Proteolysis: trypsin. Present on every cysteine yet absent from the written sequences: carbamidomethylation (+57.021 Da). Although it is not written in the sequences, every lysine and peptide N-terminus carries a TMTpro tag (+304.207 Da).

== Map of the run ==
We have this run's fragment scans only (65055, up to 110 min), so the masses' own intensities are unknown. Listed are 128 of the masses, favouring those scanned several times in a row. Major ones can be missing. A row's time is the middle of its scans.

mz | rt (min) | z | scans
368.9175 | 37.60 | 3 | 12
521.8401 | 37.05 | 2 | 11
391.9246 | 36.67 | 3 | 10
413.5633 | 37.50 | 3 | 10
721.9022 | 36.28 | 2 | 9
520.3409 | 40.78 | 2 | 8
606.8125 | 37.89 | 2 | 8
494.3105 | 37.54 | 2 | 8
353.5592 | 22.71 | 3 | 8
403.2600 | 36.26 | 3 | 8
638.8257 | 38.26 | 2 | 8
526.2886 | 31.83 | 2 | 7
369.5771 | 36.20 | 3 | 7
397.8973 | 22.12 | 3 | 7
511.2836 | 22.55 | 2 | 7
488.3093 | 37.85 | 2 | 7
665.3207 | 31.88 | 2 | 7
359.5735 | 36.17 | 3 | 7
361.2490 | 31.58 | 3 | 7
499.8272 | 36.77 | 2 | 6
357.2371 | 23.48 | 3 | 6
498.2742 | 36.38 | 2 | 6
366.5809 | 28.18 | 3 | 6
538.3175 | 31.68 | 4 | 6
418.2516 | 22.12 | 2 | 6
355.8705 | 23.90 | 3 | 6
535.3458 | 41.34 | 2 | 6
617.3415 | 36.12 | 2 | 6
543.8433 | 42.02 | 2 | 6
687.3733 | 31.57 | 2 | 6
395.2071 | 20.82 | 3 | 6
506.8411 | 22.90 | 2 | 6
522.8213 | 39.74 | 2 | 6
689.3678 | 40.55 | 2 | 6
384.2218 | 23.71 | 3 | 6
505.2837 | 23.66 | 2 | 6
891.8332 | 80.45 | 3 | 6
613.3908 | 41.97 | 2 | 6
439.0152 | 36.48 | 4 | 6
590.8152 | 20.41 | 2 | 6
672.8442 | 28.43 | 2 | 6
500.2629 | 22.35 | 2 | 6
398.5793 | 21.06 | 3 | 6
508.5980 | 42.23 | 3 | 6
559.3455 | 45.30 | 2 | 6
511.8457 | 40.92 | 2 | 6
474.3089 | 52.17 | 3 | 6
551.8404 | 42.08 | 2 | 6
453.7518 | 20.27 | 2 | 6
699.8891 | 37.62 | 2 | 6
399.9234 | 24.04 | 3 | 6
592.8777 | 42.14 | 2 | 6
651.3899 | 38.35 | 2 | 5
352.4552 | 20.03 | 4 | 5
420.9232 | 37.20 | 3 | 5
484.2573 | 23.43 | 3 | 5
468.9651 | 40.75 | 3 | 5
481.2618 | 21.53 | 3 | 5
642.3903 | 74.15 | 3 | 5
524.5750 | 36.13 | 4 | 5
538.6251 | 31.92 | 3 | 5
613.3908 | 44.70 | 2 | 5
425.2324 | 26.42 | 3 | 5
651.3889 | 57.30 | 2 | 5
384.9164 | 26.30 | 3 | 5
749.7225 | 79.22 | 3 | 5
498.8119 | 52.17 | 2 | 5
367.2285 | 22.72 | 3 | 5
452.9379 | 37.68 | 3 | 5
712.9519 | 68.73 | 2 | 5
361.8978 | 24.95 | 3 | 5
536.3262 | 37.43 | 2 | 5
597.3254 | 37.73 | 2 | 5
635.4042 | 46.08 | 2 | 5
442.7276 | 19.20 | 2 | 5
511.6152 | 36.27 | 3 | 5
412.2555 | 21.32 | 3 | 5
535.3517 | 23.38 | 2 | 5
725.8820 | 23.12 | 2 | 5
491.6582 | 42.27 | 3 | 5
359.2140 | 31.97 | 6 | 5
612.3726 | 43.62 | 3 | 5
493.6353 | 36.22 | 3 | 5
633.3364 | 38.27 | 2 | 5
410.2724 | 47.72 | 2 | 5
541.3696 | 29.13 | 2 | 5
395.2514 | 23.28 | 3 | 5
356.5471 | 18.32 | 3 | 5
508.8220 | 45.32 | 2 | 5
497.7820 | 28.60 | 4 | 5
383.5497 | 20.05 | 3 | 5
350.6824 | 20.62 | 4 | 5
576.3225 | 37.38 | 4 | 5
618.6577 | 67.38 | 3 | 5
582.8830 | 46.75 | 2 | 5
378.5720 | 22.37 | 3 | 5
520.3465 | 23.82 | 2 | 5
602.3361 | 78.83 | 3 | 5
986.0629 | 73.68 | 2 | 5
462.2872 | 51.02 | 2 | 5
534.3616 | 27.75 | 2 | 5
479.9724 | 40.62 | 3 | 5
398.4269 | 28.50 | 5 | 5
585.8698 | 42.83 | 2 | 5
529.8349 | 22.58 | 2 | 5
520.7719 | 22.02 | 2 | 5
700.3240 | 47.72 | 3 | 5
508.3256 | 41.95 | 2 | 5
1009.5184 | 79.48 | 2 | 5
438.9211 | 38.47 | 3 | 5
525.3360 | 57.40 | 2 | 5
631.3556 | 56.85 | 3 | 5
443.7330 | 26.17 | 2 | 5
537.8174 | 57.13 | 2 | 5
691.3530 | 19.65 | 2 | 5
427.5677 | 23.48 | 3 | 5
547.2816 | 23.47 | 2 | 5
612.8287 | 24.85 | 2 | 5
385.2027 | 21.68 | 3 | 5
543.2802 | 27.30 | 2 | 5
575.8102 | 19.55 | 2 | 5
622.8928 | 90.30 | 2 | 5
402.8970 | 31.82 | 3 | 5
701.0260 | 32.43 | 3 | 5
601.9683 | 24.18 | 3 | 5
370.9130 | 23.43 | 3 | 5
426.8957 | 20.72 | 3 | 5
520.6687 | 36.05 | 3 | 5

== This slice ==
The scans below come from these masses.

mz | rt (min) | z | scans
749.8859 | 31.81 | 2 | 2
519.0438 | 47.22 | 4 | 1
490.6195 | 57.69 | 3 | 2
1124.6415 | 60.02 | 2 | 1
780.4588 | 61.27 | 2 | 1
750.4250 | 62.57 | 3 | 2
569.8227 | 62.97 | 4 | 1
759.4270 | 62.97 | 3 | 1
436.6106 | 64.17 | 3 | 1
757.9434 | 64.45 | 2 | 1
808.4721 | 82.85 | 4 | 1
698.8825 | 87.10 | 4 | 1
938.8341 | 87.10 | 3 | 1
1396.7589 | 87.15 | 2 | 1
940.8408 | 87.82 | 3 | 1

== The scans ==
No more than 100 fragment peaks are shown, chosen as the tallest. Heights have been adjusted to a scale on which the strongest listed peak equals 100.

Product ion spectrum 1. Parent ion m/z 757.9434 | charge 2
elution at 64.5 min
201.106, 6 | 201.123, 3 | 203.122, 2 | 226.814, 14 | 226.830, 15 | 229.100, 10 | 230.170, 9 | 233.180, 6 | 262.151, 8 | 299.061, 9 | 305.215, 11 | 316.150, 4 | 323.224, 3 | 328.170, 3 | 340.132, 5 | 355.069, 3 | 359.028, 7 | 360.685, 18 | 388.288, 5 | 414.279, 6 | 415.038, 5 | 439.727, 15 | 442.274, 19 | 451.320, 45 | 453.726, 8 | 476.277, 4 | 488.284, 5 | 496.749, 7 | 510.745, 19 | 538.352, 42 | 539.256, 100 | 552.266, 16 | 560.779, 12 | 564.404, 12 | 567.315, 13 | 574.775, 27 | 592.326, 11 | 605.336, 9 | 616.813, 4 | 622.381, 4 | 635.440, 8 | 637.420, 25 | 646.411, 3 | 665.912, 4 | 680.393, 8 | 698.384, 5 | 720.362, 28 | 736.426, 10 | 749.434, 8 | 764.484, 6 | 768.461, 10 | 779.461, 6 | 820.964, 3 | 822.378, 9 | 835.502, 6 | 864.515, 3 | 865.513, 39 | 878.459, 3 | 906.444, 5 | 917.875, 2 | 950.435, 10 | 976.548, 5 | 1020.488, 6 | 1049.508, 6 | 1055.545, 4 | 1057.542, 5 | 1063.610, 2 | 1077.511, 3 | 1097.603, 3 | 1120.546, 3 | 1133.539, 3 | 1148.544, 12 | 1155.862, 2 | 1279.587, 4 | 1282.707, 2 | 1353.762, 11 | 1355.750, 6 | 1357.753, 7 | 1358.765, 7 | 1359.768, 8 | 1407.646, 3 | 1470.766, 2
Peak annotations: 451.320 y1 +K, 622.381 y3 +NG, 736.426 y4 +N, 835.502 y5 +V, 1063.610 y7 +DI, 567.315 b2 +FD, 680.393 b3 +I, 779.461 b4 +V, 749.434 precursor-NH3++, 305.215 intact tag
Best hit: FDIVNNGK, probability 90%
Another precursor seems to contribute: HYDWNGAMQPMVSK/3 at m/z 758.05, with 538.352 y2, 605.336 b2, 637.420 y3, 720.362 b3, 768.461 y4, 865.513 y5, 906.444 b4, 1020.488 b5, 1077.511 b6, 1148.544 b7, 1279.587 b8, 1407.646 b9

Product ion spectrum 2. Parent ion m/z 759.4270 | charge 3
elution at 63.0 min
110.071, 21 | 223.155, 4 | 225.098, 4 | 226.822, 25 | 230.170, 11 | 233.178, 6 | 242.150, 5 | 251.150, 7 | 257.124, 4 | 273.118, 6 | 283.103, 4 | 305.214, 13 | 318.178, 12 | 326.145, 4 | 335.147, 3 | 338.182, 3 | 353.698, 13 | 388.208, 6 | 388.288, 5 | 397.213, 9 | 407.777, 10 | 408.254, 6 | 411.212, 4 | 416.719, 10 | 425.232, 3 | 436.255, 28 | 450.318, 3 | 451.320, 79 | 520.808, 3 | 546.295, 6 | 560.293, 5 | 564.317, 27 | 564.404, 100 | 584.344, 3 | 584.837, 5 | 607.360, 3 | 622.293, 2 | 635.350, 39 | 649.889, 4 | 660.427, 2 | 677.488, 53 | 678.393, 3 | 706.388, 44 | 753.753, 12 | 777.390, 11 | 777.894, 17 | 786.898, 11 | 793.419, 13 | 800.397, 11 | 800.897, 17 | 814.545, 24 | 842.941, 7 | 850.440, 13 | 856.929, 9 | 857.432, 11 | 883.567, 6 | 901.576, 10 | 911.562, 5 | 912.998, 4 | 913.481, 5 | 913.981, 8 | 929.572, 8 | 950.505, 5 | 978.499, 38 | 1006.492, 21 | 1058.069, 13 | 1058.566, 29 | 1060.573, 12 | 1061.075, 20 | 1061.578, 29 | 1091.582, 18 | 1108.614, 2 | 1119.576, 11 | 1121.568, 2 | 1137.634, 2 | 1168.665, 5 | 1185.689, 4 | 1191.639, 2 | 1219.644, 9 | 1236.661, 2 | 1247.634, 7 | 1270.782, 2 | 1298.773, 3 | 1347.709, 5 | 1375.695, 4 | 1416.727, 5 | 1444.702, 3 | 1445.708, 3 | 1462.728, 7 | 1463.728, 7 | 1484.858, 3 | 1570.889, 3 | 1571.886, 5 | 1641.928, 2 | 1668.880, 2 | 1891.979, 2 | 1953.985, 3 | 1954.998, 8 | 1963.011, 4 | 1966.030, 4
Peak annotations: 451.320 y1 +K, 564.404 y2 +L, 677.488 y3 +L, 814.545 y4 +H, 407.777 y4++, 929.572 y5 +S[+27.9949], 1185.689 y7 +QQ, 1298.773 y8 +L, 649.889 y8++, 1570.889 y11 +SGQ, 1641.928 y12 +A, 436.255 b1 +M, 564.317 b2 +Q, 635.350 b3 +A, 706.388 b4 +A, 793.419 b5 +S, 850.440 b6 +G, 978.499 b7 +Q, 1091.582 b8 +L, 1219.644 b9 +Q, 1347.709 b10 +Q, 1462.728 b11 +S[+27.9949], 800.397 b12++ +H, 913.481 b14++ +LL, 911.562 y5-H2O, 520.808 y6-NH3++, 1168.665 y7-NH3, 584.344 y7-H2O++, 584.837 y7-NH3++, 1445.708 b11-NH3, 607.360 a3, 678.393 a4, 950.505 a7, 1191.639 a9, 753.753 precursor-NH3+++, 223.155 internal HL-CO, 242.150 internal QL, 251.150 internal HL, 257.124 internal QQ, 273.118 internal SGQ, 110.071 immonium H, 305.214 intact tag, 800.897 b12++ iso1, 913.981 b14++ iso1, 1463.728 b11 iso1, 1571.886 y11 iso1
Best hit: MQAASGQLQQS[+27.9949]HLLK, probability 85%

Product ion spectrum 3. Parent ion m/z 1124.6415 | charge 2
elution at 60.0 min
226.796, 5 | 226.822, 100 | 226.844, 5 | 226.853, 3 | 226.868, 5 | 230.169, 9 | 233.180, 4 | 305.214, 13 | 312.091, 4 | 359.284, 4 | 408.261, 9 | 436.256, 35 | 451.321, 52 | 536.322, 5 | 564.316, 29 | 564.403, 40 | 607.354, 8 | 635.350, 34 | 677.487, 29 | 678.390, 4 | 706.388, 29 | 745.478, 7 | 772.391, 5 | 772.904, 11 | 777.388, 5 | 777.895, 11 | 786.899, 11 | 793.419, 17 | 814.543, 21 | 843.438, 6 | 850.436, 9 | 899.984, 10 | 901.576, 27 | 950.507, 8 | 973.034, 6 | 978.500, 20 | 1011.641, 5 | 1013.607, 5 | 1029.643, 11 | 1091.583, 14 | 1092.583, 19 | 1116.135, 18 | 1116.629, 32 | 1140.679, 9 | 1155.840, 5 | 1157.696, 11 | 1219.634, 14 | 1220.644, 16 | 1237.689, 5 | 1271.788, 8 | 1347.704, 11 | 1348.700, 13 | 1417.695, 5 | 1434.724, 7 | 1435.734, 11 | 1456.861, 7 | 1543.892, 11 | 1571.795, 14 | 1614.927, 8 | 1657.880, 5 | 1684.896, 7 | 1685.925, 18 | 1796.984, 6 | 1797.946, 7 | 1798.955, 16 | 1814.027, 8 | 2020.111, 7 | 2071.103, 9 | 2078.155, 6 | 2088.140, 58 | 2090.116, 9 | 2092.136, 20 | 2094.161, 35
Against scan 2, this peptide measures about 27.99 Da lighter. The peaks in common include scan 2's b7, b8, b9, b10, y1, y2, y3 and y4. Moved by the same mass: scan 2's b11 to 1434.724, y5 to 901.576, y7 to 1157.696.
Peak annotations: 451.321 y1 +K, 564.403 y2 +L, 677.487 y3 +L, 814.543 y4 +H, 901.576 y5 +S, 1029.643 y6 +Q, 1157.696 y7 +Q, 436.256 b1 +M, 564.316 b2 +Q, 635.350 b3 +A, 706.388 b4 +A, 793.419 b5 +S, 850.436 b6 +G, 978.500 b7 +Q, 1091.583 b8 +L, 1219.634 b9 +Q, 1347.704 b10 +Q, 1434.724 b11 +S, 1571.795 b12 +H, 1684.896 b13 +L, 1797.946 b14 +L, 1011.641 y6-H2O, 1140.679 y7-NH3, 1417.695 b11-NH3, 777.388 b12-H2O++, 777.895 b12-NH3++, 408.261 a1, 536.322 a2, 607.354 a3, 678.390 a4, 950.507 a7, 1116.135 precursor-NH3++, 305.214 intact tag, 1092.583 b8 iso1, 1116.629 precursor-NH3++ iso1, 1220.644 b9 iso1, 1348.700 b10 iso1, 1435.734 b11 iso1
Best hit: MQAASGQLQQSHLLK, probability 99%

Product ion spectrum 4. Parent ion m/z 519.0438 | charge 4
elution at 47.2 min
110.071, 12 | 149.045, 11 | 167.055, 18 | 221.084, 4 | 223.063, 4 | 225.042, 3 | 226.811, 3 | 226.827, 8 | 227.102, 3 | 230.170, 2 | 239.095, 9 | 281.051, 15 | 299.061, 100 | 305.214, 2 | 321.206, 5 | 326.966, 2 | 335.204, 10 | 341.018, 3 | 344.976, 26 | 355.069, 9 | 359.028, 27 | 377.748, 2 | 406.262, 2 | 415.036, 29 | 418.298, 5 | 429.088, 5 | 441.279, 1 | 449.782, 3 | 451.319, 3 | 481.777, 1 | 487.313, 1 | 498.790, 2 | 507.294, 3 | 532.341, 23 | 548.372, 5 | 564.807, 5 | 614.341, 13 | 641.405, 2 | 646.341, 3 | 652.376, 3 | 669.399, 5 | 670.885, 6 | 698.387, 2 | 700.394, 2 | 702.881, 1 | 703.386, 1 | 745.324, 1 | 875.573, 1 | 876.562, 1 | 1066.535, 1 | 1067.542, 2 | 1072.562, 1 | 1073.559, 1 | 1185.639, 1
Peak annotations: 481.777 y5++, 646.341 y8++ +VDD, 702.881 y9++ +L, 418.298 b1 +L, 532.341 b2 +N, 669.399 b3 +H, 335.204 b3++, 441.279 b5++ +LV, 498.790 b6++ +D, 449.782 y5-CH4SO++, 614.341 y8-CH4SO++, 670.885 y9-CH4SO++, 652.376 b3-NH3, 641.405 a3, 110.071 immonium H, 305.214 intact tag, 703.386 y9++ iso1
Best hit: LNHLVDDKM[+15.9949]HAR, probability 99%

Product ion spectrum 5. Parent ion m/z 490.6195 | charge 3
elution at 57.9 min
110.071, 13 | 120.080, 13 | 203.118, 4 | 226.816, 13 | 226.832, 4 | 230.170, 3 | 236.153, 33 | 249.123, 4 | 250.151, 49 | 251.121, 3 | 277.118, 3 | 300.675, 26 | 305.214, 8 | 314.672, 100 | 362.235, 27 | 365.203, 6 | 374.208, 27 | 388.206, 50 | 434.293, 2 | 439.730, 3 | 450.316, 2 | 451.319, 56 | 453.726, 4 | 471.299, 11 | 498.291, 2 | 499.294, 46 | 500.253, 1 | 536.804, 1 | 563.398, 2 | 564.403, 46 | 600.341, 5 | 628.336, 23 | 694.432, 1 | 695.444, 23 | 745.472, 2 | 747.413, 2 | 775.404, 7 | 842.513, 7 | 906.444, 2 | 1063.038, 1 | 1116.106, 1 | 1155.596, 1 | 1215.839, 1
Peak annotations: 451.319 y1 +K, 564.403 y2 +L, 695.444 y3 +M, 842.513 y4 +F, 362.235 b1 +G, 499.294 b2 +H, 250.151 b2++, 628.336 b3 +E, 314.672 b3++, 775.404 b4 +F, 388.206 b4++, 906.444 b5 +M, 453.726 b5++, 434.293 y1-NH3, 471.299 a2, 600.341 a3, 747.413 a4, 249.123 internal EF-CO, 277.118 internal EF, 110.071 immonium H, 120.080 immonium F, 305.214 intact tag
Best hit: GHEFMLK, probability 99%

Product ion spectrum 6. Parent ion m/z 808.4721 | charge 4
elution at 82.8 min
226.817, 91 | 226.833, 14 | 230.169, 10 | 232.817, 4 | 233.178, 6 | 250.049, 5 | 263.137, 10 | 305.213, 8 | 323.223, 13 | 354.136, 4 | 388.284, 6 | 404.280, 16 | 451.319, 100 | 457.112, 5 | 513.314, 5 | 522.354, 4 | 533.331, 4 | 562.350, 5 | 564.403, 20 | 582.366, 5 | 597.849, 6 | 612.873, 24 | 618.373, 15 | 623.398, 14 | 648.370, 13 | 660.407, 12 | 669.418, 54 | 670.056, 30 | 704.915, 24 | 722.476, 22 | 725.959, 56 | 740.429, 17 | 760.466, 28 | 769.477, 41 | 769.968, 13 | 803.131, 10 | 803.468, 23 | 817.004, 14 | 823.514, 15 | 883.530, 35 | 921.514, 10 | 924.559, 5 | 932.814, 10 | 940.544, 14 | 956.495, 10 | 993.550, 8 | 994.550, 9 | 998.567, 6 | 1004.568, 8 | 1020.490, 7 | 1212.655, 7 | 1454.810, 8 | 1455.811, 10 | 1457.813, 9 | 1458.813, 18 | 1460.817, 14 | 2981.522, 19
Peak annotations: 451.319 y1 +K, 564.403 y2 +I, 722.476 y4 +GT, 823.514 y5 +T, 924.559 y6 +T, 562.350 b5++, 612.873 b6++ +T, 669.418 b7++ +L, 725.959 b8++ +L, 769.477 b9++ +S, 883.530 b11++ +LD, 940.544 b12++ +N, 1004.568 b13++ +Q, 660.407 b7-H2O++, 760.466 b9-H2O++, 817.004 b10-H2O++, 305.213 intact tag
Best hit: KLSEGTLLSLDNQIDATTGTIK, probability 99%

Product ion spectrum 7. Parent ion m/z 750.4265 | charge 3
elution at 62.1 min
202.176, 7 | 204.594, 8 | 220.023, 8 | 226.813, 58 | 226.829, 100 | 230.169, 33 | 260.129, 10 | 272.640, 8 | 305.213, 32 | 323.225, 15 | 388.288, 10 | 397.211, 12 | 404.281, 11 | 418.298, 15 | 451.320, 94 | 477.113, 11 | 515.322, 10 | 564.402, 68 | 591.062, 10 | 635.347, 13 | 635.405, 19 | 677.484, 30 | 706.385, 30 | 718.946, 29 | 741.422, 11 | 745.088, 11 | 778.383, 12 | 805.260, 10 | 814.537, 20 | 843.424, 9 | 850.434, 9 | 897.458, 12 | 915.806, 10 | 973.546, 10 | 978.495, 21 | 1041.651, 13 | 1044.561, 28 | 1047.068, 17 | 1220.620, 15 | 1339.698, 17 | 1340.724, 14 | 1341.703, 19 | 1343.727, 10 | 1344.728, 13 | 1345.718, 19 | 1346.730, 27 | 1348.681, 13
Compared with scan 3, the neutral mass is about 0.99 Da heavier. Recurring here: scan 3's b3, b4, b6, b7, y1, y2, y3 and y4. Moved by the same mass: scan 3's b9 to 1220.620, b10 to 1348.681.
Peak annotations: 451.320 y1 +K, 564.402 y2 +L, 677.484 y3 +L, 814.537 y4 +H, 515.322 y6++ +QS, 635.347 b3 +MQA, 706.385 b4 +A, 850.434 b6 +SG, 978.495 b7 +Q, 1220.620 b9 +LQ[+0.9840], 1348.681 b10 +Q, 843.424 b13++ +SHL, 778.383 b12-NH3++, 305.213 intact tag
Best hit: MQAASGQLQ[+0.9840]QSHLLK, probability 75%; alternatively MQAASGQLQQSHLLK selected as M+1, probability 20%
Deamidation and a 13C precursor both add about 1 Da.

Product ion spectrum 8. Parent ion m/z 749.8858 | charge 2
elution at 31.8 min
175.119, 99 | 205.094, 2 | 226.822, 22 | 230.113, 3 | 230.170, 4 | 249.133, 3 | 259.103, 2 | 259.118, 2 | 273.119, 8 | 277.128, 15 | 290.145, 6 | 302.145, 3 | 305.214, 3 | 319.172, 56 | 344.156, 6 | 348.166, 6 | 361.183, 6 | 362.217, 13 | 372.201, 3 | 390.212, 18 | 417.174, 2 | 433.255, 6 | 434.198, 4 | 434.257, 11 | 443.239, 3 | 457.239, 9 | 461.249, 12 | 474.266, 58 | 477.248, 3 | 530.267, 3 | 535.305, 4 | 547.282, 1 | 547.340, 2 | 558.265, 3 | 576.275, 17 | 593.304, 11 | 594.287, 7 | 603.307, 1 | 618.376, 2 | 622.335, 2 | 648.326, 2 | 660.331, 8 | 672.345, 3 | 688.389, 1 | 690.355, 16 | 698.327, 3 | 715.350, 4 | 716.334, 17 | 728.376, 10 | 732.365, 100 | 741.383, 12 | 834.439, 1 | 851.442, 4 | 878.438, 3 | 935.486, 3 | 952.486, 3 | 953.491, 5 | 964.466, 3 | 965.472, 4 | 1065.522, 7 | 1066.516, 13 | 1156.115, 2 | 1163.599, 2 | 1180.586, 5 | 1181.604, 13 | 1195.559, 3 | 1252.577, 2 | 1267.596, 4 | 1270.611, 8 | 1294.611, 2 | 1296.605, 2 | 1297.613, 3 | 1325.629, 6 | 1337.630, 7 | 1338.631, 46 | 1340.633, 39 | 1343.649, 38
Peak annotations: 175.119 y1 +R, 319.172 y3 +SG, 434.198 y4 +D, 547.282 y5 +I, 648.326 y6 +T, 964.466 y9 +STQ, 1065.522 y10 +T, 434.257 b1 +E, 535.305 b2 +T, 622.335 b3 +S, 851.442 b5 +TQ, 952.486 b6 +T, 302.145 y3-NH3, 417.174 y4-NH3, 305.214 intact tag
Best hit: ETSTQTIDSGR, probability 99%

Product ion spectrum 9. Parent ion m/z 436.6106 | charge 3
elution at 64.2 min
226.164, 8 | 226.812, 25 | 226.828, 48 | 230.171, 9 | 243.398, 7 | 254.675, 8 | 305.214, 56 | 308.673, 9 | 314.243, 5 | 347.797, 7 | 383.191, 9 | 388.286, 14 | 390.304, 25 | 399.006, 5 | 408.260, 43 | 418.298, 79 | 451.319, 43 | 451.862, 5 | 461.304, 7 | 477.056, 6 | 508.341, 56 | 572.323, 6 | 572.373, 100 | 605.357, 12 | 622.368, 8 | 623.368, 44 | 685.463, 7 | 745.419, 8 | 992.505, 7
Peak annotations: 451.319 y1 +K, 226.164 y1++, 508.341 y2 +G, 254.675 y2++, 623.368 y3 +D, 418.298 b1 +L, 572.373 b3 +PG, 685.463 b4 +I, 605.357 y3-H2O, 390.304 a1, 383.191 internal PGID, 305.214 intact tag
Best hit: LPGIDGK, probability 90%

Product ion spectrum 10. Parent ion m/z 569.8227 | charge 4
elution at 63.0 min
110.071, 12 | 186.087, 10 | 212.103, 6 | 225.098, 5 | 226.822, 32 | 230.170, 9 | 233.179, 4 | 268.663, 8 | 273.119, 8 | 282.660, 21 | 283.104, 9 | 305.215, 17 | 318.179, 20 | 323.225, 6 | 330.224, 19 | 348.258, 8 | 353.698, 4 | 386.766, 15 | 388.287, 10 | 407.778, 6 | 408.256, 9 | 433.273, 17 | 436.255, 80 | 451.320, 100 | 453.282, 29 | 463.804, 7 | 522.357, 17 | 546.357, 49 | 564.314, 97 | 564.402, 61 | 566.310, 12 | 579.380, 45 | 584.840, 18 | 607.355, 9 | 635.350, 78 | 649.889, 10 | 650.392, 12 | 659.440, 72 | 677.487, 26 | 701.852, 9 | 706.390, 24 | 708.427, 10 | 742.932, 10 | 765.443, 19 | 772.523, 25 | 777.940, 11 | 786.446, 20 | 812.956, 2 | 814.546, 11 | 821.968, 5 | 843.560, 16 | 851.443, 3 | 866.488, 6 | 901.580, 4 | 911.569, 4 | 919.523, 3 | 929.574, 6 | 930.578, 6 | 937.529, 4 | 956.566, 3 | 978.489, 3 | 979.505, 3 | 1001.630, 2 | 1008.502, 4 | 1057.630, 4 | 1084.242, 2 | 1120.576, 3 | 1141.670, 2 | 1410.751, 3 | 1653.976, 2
The same neutral mass as scan 2, at another charge and at about the same time. Shared peaks include scan 2's b7, y1, y2, y3, y4, y4++, y5 and y8++.
Peak annotations: 451.320 y1 +K, 564.402 y2 +L, 677.487 y3 +L, 814.546 y4 +H, 407.778 y4++, 929.574 y5 +S[+27.9949], 1057.630 y6 +Q, 649.889 y8++ +LQ, 436.255 b1 +M, 564.314 b2 +Q, 635.350 b3 +A, 706.390 b4 +A, 978.489 b7 +SGQ, 911.569 y5-H2O, 584.840 y7-NH3++, 812.956 y12-NH3++, 408.256 a1, 607.355 a3, 186.087 internal GQ, 273.119 internal SGQ, 110.071 immonium H, 305.215 intact tag, 650.392 y8++ iso1, 930.578 y5 iso1
Best hit: MQAASGQLQQS[+27.9949]HLLK, probability 90%

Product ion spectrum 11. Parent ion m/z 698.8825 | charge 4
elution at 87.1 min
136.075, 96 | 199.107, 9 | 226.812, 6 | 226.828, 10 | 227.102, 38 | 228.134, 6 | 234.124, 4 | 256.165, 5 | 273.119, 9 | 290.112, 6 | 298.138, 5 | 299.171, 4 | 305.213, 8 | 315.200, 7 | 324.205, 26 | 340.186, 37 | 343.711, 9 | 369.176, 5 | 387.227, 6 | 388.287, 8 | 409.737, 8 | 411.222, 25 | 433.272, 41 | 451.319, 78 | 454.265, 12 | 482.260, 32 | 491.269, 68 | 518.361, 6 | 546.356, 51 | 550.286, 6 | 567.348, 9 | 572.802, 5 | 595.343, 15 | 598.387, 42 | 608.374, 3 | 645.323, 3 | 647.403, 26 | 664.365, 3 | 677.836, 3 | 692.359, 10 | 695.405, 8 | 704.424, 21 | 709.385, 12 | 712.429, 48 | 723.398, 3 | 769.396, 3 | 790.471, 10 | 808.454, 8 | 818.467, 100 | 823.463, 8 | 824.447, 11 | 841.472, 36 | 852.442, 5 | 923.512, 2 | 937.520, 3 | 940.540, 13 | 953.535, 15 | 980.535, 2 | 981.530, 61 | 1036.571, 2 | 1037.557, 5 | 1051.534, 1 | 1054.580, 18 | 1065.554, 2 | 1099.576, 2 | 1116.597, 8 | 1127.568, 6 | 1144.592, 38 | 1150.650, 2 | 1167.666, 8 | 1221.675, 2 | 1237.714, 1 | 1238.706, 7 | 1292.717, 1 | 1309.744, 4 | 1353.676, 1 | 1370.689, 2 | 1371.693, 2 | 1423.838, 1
Peak annotations: 451.319 y1 +K, 598.387 y2 +F, 712.429 y3 +N, 841.472 y4 +E, 940.540 y5 +V, 1054.580 y6 +N, 1167.666 y7 +L, 1238.706 y8 +A, 1309.744 y9 +A, 433.272 b1 +Q, 546.356 b2 +I, 647.403 b3 +T, 704.424 b4 +G, 818.467 b5 +N, 981.530 b6 +Y, 1144.592 b7 +Y, 1370.689 b9 +PE, 695.405 y3-NH3, 823.463 y4-H2O, 824.447 y4-NH3, 923.512 y5-NH3, 1036.571 y6-H2O, 1037.557 y6-NH3, 1150.650 y7-NH3, 1221.675 y8-NH3, 1292.717 y9-NH3, 1127.568 b7-NH3, 518.361 a2, 790.471 a5, 953.535 a6, 1116.597 a7, 199.107 internal PE-CO, 227.102 internal PE, 228.134 internal LN, 256.165 internal LAA, 273.119 internal TGN, 299.171 internal ALN, 340.186 internal PEL, 411.222 internal PELA, 482.260 internal PELAA, 595.343 internal PELAAL, 136.075 immonium Y, 305.213 intact tag, 1371.693 b9 iso1
Best hit: QITGNYYPELAALNVENFK, probability 99%

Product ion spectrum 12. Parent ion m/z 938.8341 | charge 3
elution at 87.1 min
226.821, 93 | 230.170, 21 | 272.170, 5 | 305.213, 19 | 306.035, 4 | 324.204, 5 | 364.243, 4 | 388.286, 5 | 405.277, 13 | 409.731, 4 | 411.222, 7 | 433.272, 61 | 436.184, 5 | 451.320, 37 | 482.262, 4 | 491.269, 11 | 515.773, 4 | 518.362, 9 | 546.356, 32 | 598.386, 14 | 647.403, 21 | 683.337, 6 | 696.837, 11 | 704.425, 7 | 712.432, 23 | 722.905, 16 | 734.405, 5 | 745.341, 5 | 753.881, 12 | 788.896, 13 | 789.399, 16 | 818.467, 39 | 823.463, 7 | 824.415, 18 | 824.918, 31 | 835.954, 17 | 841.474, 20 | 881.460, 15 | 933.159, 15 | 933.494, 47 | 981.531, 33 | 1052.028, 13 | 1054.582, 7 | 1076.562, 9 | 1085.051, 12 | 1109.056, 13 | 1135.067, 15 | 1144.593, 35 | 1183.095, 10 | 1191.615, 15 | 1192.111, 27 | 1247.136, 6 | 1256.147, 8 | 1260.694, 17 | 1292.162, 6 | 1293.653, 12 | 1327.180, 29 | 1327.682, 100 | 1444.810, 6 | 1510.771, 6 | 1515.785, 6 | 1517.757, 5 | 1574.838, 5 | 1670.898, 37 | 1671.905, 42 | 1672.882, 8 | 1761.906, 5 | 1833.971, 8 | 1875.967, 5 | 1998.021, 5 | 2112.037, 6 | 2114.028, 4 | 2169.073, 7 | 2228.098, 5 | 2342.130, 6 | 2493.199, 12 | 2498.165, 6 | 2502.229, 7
Peak annotations: none made
Best hit: none found

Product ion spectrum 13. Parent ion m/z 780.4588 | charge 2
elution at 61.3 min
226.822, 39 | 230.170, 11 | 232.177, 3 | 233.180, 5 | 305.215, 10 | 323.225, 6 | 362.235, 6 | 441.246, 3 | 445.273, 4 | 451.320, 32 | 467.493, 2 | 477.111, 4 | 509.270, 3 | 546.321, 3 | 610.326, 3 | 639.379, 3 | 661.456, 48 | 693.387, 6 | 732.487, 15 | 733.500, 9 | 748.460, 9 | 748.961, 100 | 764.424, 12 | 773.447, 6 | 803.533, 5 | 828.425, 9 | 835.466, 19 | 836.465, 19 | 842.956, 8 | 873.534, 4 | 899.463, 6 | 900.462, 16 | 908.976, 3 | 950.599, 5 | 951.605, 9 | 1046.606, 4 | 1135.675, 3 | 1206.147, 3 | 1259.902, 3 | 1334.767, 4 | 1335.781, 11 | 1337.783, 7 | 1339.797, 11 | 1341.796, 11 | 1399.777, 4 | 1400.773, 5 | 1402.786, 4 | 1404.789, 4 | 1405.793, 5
Peak annotations: 451.320 y1 +K, 661.456 y3 +PI, 732.487 y4 +A, 803.533 y5 +A, 950.599 y6 +F, 362.235 b1 +G, 509.270 b2 +M[+15.9949], 828.425 b5 +TFA, 899.463 b6 +A, 445.273 b2-CH4SO, 546.321 b3-CH4SO, 693.387 b4-CH4SO, 764.424 b5-CH4SO, 835.466 b6-CH4SO, 748.460 precursor-CH4SO++, 305.215 intact tag, 836.465 b6-CH4SO iso1
Best hit: GM[+15.9949]TFAAPIK, probability 99%

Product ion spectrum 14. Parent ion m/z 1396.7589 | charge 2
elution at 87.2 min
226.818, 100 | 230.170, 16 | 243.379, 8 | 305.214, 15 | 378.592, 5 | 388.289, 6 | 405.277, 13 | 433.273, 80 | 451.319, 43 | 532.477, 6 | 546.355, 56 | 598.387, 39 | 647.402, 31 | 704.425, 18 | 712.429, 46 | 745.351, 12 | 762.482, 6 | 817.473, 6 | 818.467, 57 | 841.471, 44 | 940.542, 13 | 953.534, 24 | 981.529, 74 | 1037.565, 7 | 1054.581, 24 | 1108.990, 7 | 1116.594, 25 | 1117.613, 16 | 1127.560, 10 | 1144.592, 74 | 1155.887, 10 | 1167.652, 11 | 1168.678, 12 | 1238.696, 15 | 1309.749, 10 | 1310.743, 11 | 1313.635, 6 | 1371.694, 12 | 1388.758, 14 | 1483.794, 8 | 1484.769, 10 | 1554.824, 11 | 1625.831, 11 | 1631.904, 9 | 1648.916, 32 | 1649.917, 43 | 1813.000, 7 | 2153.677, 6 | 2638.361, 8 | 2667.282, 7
The same neutral mass as scan 11, at another charge and at about the same time. The peaks in common include that scan's y1, y2, y3, y4, y5, y6, y8 and y9.
Peak annotations: 451.319 y1 +K, 598.387 y2 +F, 712.429 y3 +N, 841.471 y4 +E, 940.542 y5 +V, 1054.581 y6 +N, 1238.696 y8 +AL, 1309.749 y9 +A, 1648.916 y12 +PEL, 433.273 b1 +Q, 546.355 b2 +I, 647.402 b3 +T, 704.425 b4 +G, 818.467 b5 +N, 981.529 b6 +Y, 1144.592 b7 +Y, 1625.831 b12, 1037.565 y6-NH3, 1631.904 y12-NH3, 1127.560 b7-NH3, 405.277 a1, 953.534 a6, 1116.594 a7, 305.214 intact tag, 1310.743 y9 iso1, 1649.917 y12 iso1
Best hit: QITGNYYPELAALNVENFK, probability 99%

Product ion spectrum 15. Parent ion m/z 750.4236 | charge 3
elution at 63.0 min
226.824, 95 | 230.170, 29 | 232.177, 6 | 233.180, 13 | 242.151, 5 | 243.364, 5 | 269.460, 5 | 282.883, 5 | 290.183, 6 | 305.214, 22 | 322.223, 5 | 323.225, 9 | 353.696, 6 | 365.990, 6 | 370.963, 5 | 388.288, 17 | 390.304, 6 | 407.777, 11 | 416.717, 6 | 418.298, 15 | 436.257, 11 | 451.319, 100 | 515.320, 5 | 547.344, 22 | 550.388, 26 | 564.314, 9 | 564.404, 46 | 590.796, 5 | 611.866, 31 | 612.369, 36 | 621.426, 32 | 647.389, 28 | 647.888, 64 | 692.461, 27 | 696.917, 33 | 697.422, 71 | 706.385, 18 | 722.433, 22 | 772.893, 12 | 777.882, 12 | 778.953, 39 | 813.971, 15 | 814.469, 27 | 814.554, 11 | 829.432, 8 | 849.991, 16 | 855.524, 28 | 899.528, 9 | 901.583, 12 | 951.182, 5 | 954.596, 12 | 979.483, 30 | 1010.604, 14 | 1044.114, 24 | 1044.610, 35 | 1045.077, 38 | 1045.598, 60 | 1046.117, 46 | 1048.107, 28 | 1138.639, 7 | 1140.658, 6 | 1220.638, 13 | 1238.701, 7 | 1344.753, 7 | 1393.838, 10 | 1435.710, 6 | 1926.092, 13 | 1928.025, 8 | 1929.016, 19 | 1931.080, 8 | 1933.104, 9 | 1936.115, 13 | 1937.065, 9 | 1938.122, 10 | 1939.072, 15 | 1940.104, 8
Compared with scan 3, the neutral mass is about 0.98 Da heavier. Shared peaks include that scan's b1, b2, b4, y1, y2, y4 and y5. Moved by the same mass: that scan's b7 to 979.483, b9 to 1220.638, b11 to 1435.710.
Peak annotations: 451.319 y1 +K, 564.404 y2 +L, 814.554 y4 +HL, 407.777 y4++, 901.583 y5 +S, 515.320 y6++ +Q, 436.257 b1 +M, 564.314 b2 +Q, 706.385 b4 +AA, 979.483 b7 +SGQ[+0.9840], 1220.638 b9 +LQ, 1435.710 b11 +QS, 1140.658 y7-NH3, 777.882 b12-H2O++, 305.214 intact tag
Best hit: MQAASGQ[+0.9840]LQQSHLLK, probability 95%

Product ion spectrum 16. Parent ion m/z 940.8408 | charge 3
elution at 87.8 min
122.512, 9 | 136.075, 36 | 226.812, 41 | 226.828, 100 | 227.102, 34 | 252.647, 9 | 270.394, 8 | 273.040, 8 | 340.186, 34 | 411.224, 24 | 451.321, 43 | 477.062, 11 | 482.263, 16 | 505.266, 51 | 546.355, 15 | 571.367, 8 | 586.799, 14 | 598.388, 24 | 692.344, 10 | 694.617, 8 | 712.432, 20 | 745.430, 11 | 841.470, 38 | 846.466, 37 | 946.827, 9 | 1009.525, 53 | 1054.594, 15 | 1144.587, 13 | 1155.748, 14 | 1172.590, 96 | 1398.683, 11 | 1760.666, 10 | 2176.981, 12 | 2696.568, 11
Against scan 14, the neutral mass is about 28.00 Da heavier. Shared peaks include scan 14's b2, y1, y2, y3, y4 and y6. Shifted by that mass: that scan's b5 to 846.466, b6 to 1009.525, b7 to 1172.590.
Peak annotations: 451.321 y1 +K, 598.388 y2 +F, 712.432 y3 +N, 841.470 y4 +E, 1054.594 y6 +NV, 546.355 b2 +QI, 846.466 b5 +T[+27.9949]GN, 1009.525 b6 +Y, 1172.590 b7 +Y, 1398.683 b9 +PE, 227.102 internal PE, 340.186 internal PEL, 411.224 internal PELA, 482.263 internal PELAA, 136.075 immonium Y
Best hit: QIT[+27.9949]GNYYPELAALNVENFK, probability 85%

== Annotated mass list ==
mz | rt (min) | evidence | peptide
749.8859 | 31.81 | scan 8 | ETSTQTIDSGR
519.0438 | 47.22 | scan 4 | LNHLVDDKM[+15.9949]HAR
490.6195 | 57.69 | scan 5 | GHEFMLK
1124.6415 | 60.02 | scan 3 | MQAASGQLQQSHLLK
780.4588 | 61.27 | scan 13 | GM[+15.9949]TFAAPIK
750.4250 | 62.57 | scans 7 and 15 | MQAASGQ[+0.9840]LQQSHLLK
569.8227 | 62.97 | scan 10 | MQAASGQLQQS[+27.9949]HLLK
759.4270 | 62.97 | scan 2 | MQAASGQLQQS[+27.9949]HLLK
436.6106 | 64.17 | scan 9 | LPGIDGK
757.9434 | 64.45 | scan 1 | FDIVNNGK
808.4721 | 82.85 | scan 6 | KLSEGTLLSLDNQIDATTGTIK
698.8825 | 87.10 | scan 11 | QITGNYYPELAALNVENFK
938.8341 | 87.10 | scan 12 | no label
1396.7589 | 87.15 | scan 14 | QITGNYYPELAALNVENFK
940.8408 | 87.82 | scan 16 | QIT[+27.9949]GNYYPELAALNVENFK